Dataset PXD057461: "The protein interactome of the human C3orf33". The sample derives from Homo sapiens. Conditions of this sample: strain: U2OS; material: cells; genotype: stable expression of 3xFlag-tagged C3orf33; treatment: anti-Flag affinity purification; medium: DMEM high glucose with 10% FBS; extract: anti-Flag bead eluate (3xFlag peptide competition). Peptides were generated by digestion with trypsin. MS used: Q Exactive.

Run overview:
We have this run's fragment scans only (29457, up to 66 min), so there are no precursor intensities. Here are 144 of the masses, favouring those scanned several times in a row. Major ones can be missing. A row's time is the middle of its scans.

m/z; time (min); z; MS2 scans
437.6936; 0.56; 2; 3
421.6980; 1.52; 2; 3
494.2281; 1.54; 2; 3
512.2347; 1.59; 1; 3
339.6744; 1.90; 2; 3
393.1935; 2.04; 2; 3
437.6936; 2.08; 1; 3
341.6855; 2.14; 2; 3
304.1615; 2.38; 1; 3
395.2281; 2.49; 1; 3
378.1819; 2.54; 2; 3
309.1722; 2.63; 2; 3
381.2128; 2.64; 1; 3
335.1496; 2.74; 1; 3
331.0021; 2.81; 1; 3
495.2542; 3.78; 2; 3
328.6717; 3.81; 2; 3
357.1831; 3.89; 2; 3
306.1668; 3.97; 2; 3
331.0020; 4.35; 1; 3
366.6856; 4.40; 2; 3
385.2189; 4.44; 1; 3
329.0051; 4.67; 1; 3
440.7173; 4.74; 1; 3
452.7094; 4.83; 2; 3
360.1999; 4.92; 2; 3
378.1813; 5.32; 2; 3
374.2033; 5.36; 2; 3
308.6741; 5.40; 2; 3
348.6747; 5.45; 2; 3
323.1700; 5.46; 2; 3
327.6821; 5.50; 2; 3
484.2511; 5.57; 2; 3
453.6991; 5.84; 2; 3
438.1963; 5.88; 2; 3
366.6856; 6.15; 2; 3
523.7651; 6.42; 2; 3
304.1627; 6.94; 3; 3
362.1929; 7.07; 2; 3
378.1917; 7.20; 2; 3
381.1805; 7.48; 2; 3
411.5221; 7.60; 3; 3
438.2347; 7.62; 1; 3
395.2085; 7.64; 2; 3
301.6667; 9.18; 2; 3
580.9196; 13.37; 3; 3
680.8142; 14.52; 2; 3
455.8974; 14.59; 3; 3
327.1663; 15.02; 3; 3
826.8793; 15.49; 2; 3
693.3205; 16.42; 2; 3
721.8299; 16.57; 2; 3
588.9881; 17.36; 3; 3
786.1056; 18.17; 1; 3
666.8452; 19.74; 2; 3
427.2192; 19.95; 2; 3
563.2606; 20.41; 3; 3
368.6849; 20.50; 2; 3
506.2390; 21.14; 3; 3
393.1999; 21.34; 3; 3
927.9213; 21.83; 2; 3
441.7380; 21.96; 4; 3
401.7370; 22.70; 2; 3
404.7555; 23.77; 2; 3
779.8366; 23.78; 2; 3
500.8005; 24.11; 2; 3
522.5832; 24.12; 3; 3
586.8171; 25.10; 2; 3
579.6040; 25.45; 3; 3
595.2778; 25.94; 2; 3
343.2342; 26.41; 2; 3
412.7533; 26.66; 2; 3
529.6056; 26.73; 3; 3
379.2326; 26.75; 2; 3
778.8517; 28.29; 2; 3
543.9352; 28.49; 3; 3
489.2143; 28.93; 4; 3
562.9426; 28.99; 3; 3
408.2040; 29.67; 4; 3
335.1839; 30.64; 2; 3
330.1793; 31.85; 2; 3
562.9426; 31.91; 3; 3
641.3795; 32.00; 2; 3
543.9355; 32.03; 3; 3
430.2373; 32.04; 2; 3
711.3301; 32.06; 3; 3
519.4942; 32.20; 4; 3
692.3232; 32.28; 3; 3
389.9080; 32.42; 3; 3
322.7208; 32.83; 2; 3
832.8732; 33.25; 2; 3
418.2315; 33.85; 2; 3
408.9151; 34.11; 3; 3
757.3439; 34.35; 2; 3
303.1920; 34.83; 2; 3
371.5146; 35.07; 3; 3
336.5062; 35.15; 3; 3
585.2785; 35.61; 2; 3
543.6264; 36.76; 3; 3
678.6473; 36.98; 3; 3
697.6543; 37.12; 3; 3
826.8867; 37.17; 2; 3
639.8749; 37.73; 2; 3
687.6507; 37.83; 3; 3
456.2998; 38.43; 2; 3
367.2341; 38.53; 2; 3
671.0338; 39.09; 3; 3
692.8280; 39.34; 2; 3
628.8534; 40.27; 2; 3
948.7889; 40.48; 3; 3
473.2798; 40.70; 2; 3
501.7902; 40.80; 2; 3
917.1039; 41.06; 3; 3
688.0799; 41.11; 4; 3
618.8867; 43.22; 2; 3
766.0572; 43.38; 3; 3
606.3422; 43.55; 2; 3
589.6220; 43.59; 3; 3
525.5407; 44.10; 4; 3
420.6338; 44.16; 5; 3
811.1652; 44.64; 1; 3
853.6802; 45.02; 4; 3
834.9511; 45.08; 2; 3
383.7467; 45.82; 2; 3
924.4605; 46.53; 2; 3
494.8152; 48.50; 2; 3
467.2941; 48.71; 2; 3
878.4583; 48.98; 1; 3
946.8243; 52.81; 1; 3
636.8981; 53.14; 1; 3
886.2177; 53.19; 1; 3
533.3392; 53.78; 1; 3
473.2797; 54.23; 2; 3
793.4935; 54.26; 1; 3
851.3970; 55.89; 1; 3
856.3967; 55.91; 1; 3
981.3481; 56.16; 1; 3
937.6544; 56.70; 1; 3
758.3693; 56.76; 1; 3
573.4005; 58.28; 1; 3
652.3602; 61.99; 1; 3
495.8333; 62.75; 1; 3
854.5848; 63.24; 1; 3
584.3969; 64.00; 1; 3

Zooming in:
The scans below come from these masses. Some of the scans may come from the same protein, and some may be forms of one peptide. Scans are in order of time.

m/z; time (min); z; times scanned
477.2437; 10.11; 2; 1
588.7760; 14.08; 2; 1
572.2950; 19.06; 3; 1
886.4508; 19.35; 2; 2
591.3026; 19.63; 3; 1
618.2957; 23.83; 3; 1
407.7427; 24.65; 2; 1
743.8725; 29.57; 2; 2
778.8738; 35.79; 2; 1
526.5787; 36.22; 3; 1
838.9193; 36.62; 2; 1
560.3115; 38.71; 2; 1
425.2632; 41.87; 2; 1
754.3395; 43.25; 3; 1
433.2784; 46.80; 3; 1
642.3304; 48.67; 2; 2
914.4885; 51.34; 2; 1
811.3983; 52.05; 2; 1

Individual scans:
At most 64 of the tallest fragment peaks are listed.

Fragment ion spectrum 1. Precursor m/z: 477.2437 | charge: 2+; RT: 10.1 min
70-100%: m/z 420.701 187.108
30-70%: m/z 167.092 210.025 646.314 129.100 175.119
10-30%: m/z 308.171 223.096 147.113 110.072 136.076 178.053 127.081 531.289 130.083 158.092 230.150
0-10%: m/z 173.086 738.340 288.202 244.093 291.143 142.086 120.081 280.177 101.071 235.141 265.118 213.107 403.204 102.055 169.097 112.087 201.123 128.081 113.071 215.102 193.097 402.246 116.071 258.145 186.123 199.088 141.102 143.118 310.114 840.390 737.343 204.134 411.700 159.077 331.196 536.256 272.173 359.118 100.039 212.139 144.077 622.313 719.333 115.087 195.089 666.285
Likeliest peptide: IH[Carbamidomethyl]DENLR (prob. 90%)
From: Luc7-like protein 3 (LUC7L3, O95232)
Explained peaks:
- y6(2+), 420.701
- y5, 646.314
- y1, 175.119
- b2, 308.171
- immonium H, 110.072
- y4, 531.289
- y1-NH3, 158.092
- y2, 288.202
- a2, 280.177
- immonium E, 102.055
- immonium R-NH3, 112.087
- y3, 402.246
- y6, 840.390
- y6-H2O(2+), 411.700
- int DEN, 359.118
- b5, 666.285

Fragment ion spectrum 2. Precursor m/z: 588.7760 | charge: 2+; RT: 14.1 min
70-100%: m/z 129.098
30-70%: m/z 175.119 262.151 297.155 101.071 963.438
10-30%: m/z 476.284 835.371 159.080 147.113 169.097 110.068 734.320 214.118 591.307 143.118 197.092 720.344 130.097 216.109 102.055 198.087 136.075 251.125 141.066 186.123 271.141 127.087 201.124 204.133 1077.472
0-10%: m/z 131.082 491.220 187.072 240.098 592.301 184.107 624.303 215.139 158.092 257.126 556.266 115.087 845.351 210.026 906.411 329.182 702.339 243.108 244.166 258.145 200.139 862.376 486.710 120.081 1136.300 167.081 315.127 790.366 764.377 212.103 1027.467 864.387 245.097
Likeliest peptide: VNGADEDTISR (prob. 99%)
From: Mitogen-activated protein kinase kinase kinase 5 (MAP3K5, Q99683)
Explained peaks:
- y1, 175.119
- y2, 262.151
- y9, 963.438
- y4, 476.284
- y7, 835.371
- b2, 214.118
- y5, 591.307
- b2-NH3, 197.092
- y6, 720.344
- immonium E, 102.055
- a2, 186.123
- b3, 271.141
- y10, 1077.472
- y1-NH3, 158.092
- y8, 906.411
- y6-H2O, 702.339
- int NGA, 243.108

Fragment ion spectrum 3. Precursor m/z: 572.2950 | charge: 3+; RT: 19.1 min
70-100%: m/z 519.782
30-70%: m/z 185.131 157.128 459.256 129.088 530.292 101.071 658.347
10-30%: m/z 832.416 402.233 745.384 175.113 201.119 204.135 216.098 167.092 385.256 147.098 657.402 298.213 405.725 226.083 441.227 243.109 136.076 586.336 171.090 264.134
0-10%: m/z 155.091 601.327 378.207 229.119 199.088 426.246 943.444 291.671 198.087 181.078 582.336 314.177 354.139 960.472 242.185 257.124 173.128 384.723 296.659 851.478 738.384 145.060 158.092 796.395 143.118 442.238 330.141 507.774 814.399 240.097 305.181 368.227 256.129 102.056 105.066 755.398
Likeliest peptide: LALSQNQQSSGAAGPTGK (prob. 99%)
From: Luc7-like protein 3 (LUC7L3, O95232)
Explained peaks:
- b2, 185.131
- y5, 459.256
- y6, 530.292
- immonium Q, 101.071
- y8, 658.347
- y10, 832.416
- y4, 402.233
- y9, 745.384
- y2, 204.135
- int SGA, 216.098
- b3, 298.213
- y7, 601.327
- y11-NH3, 943.444
- int SGA-H2O, 198.087
- y11, 960.472
- int GAAG, 257.124
- b7-NH3, 738.384
- int SQN, 330.141
- y10-H2O, 814.399
- y3, 305.181
- int GPT, 256.129
- b7, 755.398

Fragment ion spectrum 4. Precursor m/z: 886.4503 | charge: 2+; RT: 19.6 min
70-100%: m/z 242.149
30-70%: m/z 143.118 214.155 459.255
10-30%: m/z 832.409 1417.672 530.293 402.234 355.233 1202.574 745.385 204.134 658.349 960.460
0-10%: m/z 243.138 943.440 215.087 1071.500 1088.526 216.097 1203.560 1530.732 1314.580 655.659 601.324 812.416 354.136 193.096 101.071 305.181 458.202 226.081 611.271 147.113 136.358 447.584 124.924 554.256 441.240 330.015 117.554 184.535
Compared with scan 3, this peptide measures about 57.02 Da heavier. The peaks in common include scan 3's y3, y4, y5, y6, y7, y8, y9 and y10. Shifted by that mass: scan 3's b2 to 242.149, b3 to 355.233, b7 to 812.416.
Likeliest peptide: [Carbamidomethyl]-LALSQNQQSSGAAGPTGK (prob. 70%)
From: Luc7-like protein 3 (LUC7L3, O95232), if the peptide is right
Explained peaks:
- b2, 242.149
- a1, 143.118
- a2, 214.155
- y5, 459.255
- y10, 832.409
- y15, 1417.672
- y6, 530.293
- y4, 402.234
- b3, 355.233
- y13, 1202.574
- y9, 745.385
- y2, 204.134
- y8, 658.349
- y11-NH3, 943.440
- y12-NH3, 1071.500
- y12, 1088.526
- int SQ, 216.097
- y16, 1530.732
- y7, 601.324
- b7, 812.416
- immonium Q, 101.071
- y3, 305.181
- int SQNQ, 458.202
- y1, 147.113
- y5-H2O, 441.240

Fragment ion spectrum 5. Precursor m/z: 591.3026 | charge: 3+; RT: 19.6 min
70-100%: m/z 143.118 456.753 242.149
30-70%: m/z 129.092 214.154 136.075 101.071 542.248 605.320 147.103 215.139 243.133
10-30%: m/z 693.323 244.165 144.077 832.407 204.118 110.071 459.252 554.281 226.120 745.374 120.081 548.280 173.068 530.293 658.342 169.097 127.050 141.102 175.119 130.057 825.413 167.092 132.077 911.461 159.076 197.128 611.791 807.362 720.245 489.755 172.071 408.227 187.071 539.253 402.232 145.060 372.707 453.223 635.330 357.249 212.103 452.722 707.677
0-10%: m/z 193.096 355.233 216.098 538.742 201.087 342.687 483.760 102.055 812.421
Compared with scan 3, this peptide measures about 57.02 Da heavier. Recurring here: scan 3's y4, y5, y6, y8, y9 and y10. Shifted by that mass: scan 3's b2 to 242.149, b3 to 355.233, b7 to 812.421.
Likeliest peptide: [Carbamidomethyl]-LALSQNQQSSGAAGPTGK (prob. 70%)
From: Luc7-like protein 3 (LUC7L3, O95232), if the peptide is right
Explained peaks:
- a1, 143.118
- b2, 242.149
- a2, 214.154
- immonium Q, 101.071
- y10, 832.407
- y5, 459.252
- y9, 745.374
- y6, 530.293
- y8, 658.342
- y4, 402.232
- b3, 355.233
- int SGA, 216.098
- b7, 812.421

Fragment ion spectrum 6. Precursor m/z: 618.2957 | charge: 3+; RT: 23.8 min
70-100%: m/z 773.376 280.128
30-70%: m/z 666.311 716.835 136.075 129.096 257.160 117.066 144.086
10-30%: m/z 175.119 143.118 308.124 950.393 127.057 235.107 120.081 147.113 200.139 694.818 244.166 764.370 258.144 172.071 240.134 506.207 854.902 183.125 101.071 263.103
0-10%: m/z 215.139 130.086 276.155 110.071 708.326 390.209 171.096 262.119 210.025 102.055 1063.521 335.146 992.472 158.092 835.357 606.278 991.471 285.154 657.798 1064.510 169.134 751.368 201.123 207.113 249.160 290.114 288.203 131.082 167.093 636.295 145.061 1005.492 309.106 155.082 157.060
Likeliest peptide: [Carbamidomethyl]-SYLTPVRDEESESQR (prob. 75%)
From: Protein phosphatase 1 regulatory subunit 12A (PPP1R12A, O14974), if the peptide is right
Explained peaks:
- y13(2+), 773.376
- a2, 280.128
- y11(2+), 666.311
- y12(2+), 716.835
- immonium Y, 136.075
- a1, 117.066
- y1, 175.119
- b2, 308.124
- y13-H2O(2+), 764.370
- y14(2+), 854.902
- immonium Q, 101.071
- int LT, 215.139
- y12-NH3(2+), 708.326
- y3, 390.209
- immonium E, 102.055
- y1-NH3, 158.092
- y5, 606.278
- y11-NH3(2+), 657.798
- b2-H2O, 290.114
- b1, 145.061

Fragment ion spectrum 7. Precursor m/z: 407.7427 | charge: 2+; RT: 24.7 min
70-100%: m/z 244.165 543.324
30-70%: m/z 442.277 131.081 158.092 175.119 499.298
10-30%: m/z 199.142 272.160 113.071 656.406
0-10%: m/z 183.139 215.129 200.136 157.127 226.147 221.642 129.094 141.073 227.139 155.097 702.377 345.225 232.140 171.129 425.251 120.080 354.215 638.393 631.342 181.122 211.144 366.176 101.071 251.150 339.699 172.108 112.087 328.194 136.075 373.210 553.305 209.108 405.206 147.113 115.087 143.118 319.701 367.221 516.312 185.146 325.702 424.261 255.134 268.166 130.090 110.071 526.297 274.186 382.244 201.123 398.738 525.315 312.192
Likeliest peptide: [Carbamidomethyl]-TLTPLGR (prob. 80%)
From: Serine/threonine-protein phosphatase PGAM5, mitochondrial (PGAM5, Q96HS1), if the peptide is right
Explained peaks:
- a2, 244.165
- y5, 543.324
- y4, 442.277
- a1, 131.081
- y1-NH3, 158.092
- y1, 175.119
- b2, 272.160
- y6, 656.406
- y4(2+), 221.642
- y3, 345.225
- y2, 232.140
- y4-NH3, 425.251
- y6-H2O, 638.393
- int PL, 211.144
- immonium R-NH3, 112.087
- y3-NH3, 328.194
- b3, 373.210
- y6-H2O(2+), 319.701
- int PLG, 268.166
- y5-NH3, 526.297
- precursor-H2O(2+), 398.738
- y5-H2O, 525.315
- int LTP, 312.192

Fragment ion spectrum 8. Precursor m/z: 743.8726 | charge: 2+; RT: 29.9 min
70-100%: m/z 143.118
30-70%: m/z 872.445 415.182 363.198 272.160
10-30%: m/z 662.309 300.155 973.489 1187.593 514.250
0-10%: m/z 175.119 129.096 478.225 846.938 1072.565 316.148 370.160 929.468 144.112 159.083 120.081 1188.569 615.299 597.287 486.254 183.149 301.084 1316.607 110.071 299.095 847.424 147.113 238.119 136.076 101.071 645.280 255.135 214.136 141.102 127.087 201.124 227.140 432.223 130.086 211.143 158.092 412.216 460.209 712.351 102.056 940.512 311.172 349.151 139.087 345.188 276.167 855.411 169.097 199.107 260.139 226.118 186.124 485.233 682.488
Likeliest peptide: [Carbamidomethyl]-IEDVTPIPSDSTR (prob. 60%) / IE[Carbamidomethyl]DVTPIPSDSTR (prob. 15%)
From: Small ribosomal subunit protein uS11 (RPS14, P62263), if the peptide is right
Explained peaks under the best match:
- a1, 143.118
- y8, 872.445
- b3, 415.182
- y3, 363.198
- a2, 272.160
- y6, 662.309
- b2, 300.155
- y9, 973.489
- y11, 1187.593
- b4, 514.250
- y1, 175.119
- y4, 478.225
- y10, 1072.565
- int DVT, 316.148
- b5, 615.299
- b5-H2O, 597.287
- a4, 486.254
- int PI-CO, 183.149
- y6-NH3, 645.280
- int VT, 201.124
- int PI, 211.143
- y1-NH3, 158.092
- b6, 712.351
- immonium E, 102.056
- y3-H2O, 345.188
- y2, 276.167
- y8-NH3, 855.411
- int TP, 199.107

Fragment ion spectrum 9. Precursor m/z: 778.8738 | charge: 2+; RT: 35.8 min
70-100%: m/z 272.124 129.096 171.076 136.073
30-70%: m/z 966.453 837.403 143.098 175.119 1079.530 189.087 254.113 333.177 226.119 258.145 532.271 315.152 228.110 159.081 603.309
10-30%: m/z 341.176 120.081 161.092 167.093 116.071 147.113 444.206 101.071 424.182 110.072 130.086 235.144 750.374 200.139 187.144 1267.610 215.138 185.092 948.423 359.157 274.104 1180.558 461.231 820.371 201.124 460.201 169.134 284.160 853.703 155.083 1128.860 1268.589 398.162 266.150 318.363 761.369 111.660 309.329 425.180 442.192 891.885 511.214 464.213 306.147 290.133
Likeliest peptide: STTSTIESFAAQE[Carbamidomethyl]K (prob. 90%)
From: Luc7-like protein 3 (LUC7L3, O95232)
Explained peaks:
- b3-H2O, 272.124
- b2-H2O, 171.076
- y8, 966.453
- y7, 837.403
- y9, 1079.530
- b2, 189.087
- y2, 333.177
- y4, 532.271
- y5, 603.309
- immonium F, 120.081
- a2, 161.092
- y1, 147.113
- y3-NH3, 444.206
- immonium Q, 101.071
- y1-NH3, 130.086
- y6, 750.374
- int TI-CO, 187.144
- y11, 1267.610
- int TI, 215.138
- b4-H2O, 359.157
- y3, 461.231
- y7-NH3, 820.371
- b5-H2O, 460.201
- b3, 290.133

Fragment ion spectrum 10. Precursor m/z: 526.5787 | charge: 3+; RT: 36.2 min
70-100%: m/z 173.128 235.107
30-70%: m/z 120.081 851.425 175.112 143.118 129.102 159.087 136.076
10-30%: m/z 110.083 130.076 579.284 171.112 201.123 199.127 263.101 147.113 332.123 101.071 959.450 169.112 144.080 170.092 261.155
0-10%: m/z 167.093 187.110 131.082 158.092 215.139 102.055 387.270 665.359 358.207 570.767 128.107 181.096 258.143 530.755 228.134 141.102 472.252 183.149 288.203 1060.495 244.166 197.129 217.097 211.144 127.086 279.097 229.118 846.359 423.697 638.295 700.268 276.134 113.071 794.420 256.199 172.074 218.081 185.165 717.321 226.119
Likeliest peptide: DFSAPTLEDH[Carbamidomethyl]FNK (prob. 60%) / DFSAPTLE[Carbamidomethyl]DHFNK (prob. 10%) / DFSAPTLED[Carbamidomethyl]HFNK (prob. 5%)
From: Microfibrillar-associated protein 1 (MFAP1, P55081), if the peptide is right
Explained peaks under the best match:
- a2, 235.107
- immonium F, 120.081
- y1-H2O, 129.102
- y9(2+), 579.284
- b2, 263.101
- y1, 147.113
- b3-H2O, 332.123
- y7, 959.450
- y2, 261.155
- y2(2+), 131.082
- immonium E, 102.055
- y9-NH3(2+), 570.767
- y8(2+), 530.755
- y8, 1060.495
- y6, 846.359
- y6(2+), 423.697
- y5, 717.321

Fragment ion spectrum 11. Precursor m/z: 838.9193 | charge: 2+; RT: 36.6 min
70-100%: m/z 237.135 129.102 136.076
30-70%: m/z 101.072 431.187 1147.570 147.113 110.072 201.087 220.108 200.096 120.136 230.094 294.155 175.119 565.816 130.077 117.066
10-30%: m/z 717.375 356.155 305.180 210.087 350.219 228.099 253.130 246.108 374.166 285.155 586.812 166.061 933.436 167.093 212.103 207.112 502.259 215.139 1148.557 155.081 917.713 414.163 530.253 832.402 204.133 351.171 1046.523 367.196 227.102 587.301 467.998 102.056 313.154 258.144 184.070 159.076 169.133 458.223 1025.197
Likeliest peptide: [Carbamidomethyl]-STQGVTLTDLQEAEK (prob. 70%)
From: Protein phosphatase 1 regulatory subunit 12A (PPP1R12A, O14974), if the peptide is right
Explained peaks:
- y1-H2O, 129.102
- immonium Q, 101.072
- b4, 431.187
- y10, 1147.570
- y1, 147.113
- a1, 117.066
- y6, 717.375
- b3-H2O, 356.155
- b2-H2O, 228.099
- b2, 246.108
- b3, 374.166
- int QGV, 285.155
- y8, 933.436
- a5, 502.259
- b4-NH3, 414.163
- b5, 530.253
- y7, 832.402
- y9, 1046.523
- immonium E, 102.056
- y2-H2O, 258.144
- y4-H2O, 458.223

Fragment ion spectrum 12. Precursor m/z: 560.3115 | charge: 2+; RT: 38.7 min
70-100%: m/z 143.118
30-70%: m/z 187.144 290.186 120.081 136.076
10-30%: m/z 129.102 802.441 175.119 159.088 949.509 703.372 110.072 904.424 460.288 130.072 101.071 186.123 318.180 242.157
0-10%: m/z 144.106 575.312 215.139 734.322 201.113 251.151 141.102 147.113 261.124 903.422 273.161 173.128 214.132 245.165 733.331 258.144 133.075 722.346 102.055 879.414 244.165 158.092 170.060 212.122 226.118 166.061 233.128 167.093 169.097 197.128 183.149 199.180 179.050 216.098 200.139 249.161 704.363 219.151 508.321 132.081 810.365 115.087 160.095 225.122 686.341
Likeliest peptide: FAVVQIDTAR (prob. 90%)
From: 43 kDa receptor-associated protein of the synapse (RAPSN, Q13702)
Explained peaks:
- a3, 290.186
- immonium F, 120.081
- y7, 802.441
- y1, 175.119
- y6, 703.372
- immonium Q, 101.071
- b3, 318.180
- y5, 575.312
- y1-NH3, 158.092
- y6-NH3, 686.341

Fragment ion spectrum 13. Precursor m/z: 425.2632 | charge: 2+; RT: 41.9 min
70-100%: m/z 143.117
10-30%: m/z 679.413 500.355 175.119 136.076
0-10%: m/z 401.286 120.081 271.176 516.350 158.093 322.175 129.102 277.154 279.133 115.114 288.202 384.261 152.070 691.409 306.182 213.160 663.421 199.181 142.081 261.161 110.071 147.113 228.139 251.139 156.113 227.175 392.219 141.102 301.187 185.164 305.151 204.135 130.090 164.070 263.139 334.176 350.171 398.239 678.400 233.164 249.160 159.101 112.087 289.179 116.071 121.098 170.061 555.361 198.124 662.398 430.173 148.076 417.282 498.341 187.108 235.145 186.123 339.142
Likeliest peptide: VSYVLLR (prob. 45%) / VSYVILR (prob. 45%)
From: Electrogenic sodium bicarbonate cotransporter 4 (SLC4A5, Q9BY07) (or a close relative)
Explained peaks under the best match:
- y4, 500.355
- y1, 175.119
- immonium Y, 136.076
- y3, 401.286
- y2-NH3, 271.176
- y1-NH3, 158.093
- a3, 322.175
- y2, 288.202
- y3-NH3, 384.261
- y5, 663.421
- b3, 350.171
- immonium R-NH3, 112.087
- b2, 187.108

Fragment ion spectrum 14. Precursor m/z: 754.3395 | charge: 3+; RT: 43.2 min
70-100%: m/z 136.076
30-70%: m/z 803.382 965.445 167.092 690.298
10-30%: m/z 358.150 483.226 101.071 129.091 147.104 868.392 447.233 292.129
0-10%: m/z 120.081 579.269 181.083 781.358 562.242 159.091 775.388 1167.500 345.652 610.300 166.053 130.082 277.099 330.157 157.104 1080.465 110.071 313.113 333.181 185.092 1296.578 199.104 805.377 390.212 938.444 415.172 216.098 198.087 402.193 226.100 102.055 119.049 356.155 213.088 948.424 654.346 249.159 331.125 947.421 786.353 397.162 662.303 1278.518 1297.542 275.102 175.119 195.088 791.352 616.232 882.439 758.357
Likeliest peptide: [Carbamidomethyl]-HYGFQLYQSDPSGNYGGWK (prob. 60%) / H[Carbamidomethyl]YGFQLYQSDPSGNYGGWK (prob. 30%)
From: Proteasome subunit alpha type-4 (PSMA4, P25789)
Explained peaks under the best match:
- immonium Y, 136.076
- b6, 803.382
- y9, 965.445
- a1, 167.092
- b5, 690.298
- b2, 358.150
- y9(2+), 483.226
- immonium Q, 101.071
- y8, 868.392
- y4, 447.233
- int YQ, 292.129
- immonium F, 120.081
- y7, 781.358
- b4, 562.242
- immonium W, 159.091
- a6, 775.388
- y11, 1167.500
- b5(2+), 345.652
- y5, 610.300
- a2, 330.157
- y10, 1080.465
- immonium H, 110.071
- int QSD-H2O, 313.113
- int PS, 185.092
- b10, 1296.578
- y3, 390.212
- b3, 415.172
- int QS, 216.098
- int QS-H2O, 198.087
- b6(2+), 402.193
- int PSGN, 356.155
- int DP, 213.088
- b7-H2O, 948.424
- int QSD, 331.125
- y9-H2O, 947.421
- y14(2+), 786.353
- b3-H2O, 397.162
- a5, 662.303
- y12-NH3, 1278.518
- b1, 195.088

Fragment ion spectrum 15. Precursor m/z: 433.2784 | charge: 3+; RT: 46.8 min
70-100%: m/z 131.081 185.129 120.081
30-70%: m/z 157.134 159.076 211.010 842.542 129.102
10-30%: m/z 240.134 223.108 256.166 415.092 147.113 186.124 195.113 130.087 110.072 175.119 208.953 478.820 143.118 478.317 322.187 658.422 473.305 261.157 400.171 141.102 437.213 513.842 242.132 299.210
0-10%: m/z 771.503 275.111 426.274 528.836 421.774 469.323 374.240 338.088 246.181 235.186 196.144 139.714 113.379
Likeliest peptide: SALALAIK[Carbamidomethyl]VLNK (prob. 90%)
From: Proteasome subunit alpha type-4 (PSMA4, P25789)
Explained peaks:
- y2(2+), 131.081
- b2, 159.076
- y7, 842.542
- y1-H2O, 129.102
- int ALA, 256.166
- y1, 147.113
- y1-NH3, 130.087
- y8(2+) 13C, 478.820
- y8(2+), 478.317
- y5, 658.422
- y4, 473.305
- y2, 261.157
- y9(2+), 513.842
- y6, 771.503
- y7(2+), 421.774
- y3, 374.240

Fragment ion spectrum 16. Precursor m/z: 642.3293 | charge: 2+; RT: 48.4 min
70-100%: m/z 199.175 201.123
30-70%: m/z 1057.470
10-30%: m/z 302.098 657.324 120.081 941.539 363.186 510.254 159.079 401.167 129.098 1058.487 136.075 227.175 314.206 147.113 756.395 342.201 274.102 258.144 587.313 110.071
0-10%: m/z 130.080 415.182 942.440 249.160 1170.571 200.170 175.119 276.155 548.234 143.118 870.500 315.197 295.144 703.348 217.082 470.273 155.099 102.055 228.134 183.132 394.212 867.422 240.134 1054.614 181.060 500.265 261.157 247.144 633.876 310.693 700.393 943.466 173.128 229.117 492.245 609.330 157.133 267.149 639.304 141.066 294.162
Likeliest peptide: LLDE[Carbamidomethyl]VFFSEK (prob. 75%)
From: Proteasome subunit alpha type-4 (PSMA4, P25789), if the peptide is right
Explained peaks:
- y8, 1057.470
- y5, 657.324
- immonium F, 120.081
- y3, 363.186
- y4, 510.254
- int DE[Carbamidomethyl]V, 401.167
- b2, 227.175
- a3, 314.206
- y1, 147.113
- y6, 756.395
- b3, 342.201
- y2-H2O, 258.144
- int LDE[Carbamidomethyl], 415.182
- y9, 1170.571
- y2, 276.155
- int DE[Carbamidomethyl]VF, 548.234
- immonium E, 102.055
- int VFF, 394.212
- y4-H2O, 492.245
- b5-H2O, 609.330
- y5-H2O, 639.304

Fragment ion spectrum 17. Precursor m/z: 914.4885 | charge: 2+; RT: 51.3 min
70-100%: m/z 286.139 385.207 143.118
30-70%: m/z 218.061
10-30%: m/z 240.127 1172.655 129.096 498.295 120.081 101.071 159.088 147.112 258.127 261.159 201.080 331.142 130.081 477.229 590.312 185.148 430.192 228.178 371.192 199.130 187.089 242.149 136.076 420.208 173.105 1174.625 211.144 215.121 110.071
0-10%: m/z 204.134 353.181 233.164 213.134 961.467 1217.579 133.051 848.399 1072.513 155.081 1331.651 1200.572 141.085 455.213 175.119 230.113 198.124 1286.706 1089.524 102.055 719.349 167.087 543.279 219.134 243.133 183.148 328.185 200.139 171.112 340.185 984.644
Likeliest peptide: [Carbamidomethyl]-IDVLLQQIEELGSEGK (prob. 90%)
From: Luc7-like protein 3 (LUC7L3, O95232)
Explained peaks:
- b2, 286.139
- b3, 385.207
- a1, 143.118
- b4, 498.295
- immonium Q, 101.071
- y1, 147.112
- y5, 477.229
- y6, 590.312
- int QIE, 371.192
- int LQ, 242.149
- y4, 420.208
- y2, 204.134
- int QIE-H2O, 353.181
- y8, 848.399
- y10-NH3, 1072.513
- y11-NH3, 1200.572
- y10, 1089.524
- immonium E, 102.055
- y7, 719.349
- int IE, 243.133
- int DVL, 328.185
- b1, 171.112

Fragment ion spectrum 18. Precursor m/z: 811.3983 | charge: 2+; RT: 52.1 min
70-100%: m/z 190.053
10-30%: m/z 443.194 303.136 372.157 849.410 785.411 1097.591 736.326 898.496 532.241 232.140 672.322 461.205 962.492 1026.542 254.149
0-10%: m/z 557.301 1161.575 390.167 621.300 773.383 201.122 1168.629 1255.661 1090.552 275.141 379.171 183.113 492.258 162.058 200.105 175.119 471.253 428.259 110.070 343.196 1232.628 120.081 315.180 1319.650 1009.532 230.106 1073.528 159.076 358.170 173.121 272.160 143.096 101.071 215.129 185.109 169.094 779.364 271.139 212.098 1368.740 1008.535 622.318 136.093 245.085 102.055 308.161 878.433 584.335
Likeliest peptide: [Acetyl]-M[Oxidation]ISAAQLLDELM[Oxidation]GR (prob. 99%)
From: Luc7-like protein 3 (LUC7L3, O95232)
Explained peaks:
- b1, 190.053
- b4-H2O, 443.194
- b2, 303.136
- b3-H2O, 372.157
- y7, 849.410
- y7-CH4SO, 785.411
- y10-CH4SO, 1097.591
- y6, 736.326
- y8-CH4SO, 898.496
- b5, 532.241
- y2, 232.140
- b4, 461.205
- y8, 962.492
- int ISA-H2O, 254.149
- y5-CH4SO, 557.301
- b3, 390.167
- y5, 621.300
- b7, 773.383
- int IS, 201.122
- y11-CH4SO, 1168.629
- y12-CH4SO, 1255.661
- y9, 1090.552
- a2, 275.141
- y3, 379.171
- int IS-H2O, 183.113
- y4, 492.258
- a1, 162.058
- y1, 175.119
- y4-CH4SO, 428.259
- int ISAA, 343.196
- y11, 1232.628
- y12, 1319.650
- y9-NH3, 1073.528
- int SA, 159.076
- int SAAQ, 358.170
- int ISA, 272.160
- immonium Q, 101.071
- int AAQ, 271.139
- y13-CH4SO, 1368.740
- immonium E, 102.055

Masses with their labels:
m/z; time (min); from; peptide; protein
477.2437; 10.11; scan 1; IH[Carbamidomethyl]DENLR; LUC7L3
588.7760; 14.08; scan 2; VNGADEDTISR; MAP3K5
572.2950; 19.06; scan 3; LALSQNQQSSGAAGPTGK; LUC7L3
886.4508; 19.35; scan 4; [Carbamidomethyl]-LALSQNQQSSGAAGPTGK (uncertain); LUC7L3, if the peptide is right
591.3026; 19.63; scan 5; [Carbamidomethyl]-LALSQNQQSSGAAGPTGK (uncertain); LUC7L3, if the peptide is right
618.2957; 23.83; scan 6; [Carbamidomethyl]-SYLTPVRDEESESQR (uncertain); PPP1R12A, if the peptide is right
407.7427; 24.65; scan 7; [Carbamidomethyl]-TLTPLGR (uncertain); PGAM5, if the peptide is right
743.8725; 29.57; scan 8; [Carbamidomethyl]-IEDVTPIPSDSTR (uncertain); RPS14, if the peptide is right
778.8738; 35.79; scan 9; STTSTIESFAAQE[Carbamidomethyl]K; LUC7L3
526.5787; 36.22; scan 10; DFSAPTLEDH[Carbamidomethyl]FNK (uncertain); MFAP1, if the peptide is right
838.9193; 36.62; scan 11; [Carbamidomethyl]-STQGVTLTDLQEAEK (uncertain); PPP1R12A, if the peptide is right
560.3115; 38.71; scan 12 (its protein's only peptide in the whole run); FAVVQIDTAR; RAPSN (rests on one peptide)
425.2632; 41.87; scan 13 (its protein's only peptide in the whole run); VSYVLLR (I or L uncertain); SLC4A5 (or a close relative) (rests on one peptide)
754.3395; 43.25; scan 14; [Carbamidomethyl]-HYGFQLYQSDPSGNYGGWK (site uncertain); PSMA4
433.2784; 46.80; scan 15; SALALAIK[Carbamidomethyl]VLNK; PSMA4
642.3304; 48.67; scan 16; LLDE[Carbamidomethyl]VFFSEK (uncertain); PSMA4, if the peptide is right
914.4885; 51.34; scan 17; [Carbamidomethyl]-IDVLLQQIEELGSEGK; LUC7L3
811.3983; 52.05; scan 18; [Acetyl]-M[Oxidation]ISAAQLLDELM[Oxidation]GR; LUC7L3

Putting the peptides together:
- Scans 1, 3, 9, 17 and 18: 5 peptides of Luc7-like protein 3 (LUC7L3, O95232). These scans cover residues 1-14, 61-67, 107-124, 136-151 and 174-187 of its 432 residues. Scans 4 and 5 may belong here too.
- Scans 14 and 15: 2 peptides of Proteasome subunit alpha type-4 (PSMA4, P25789). These scans cover residues 142-160 and 188-199 of its 261 residues. Scan 16 may belong here too.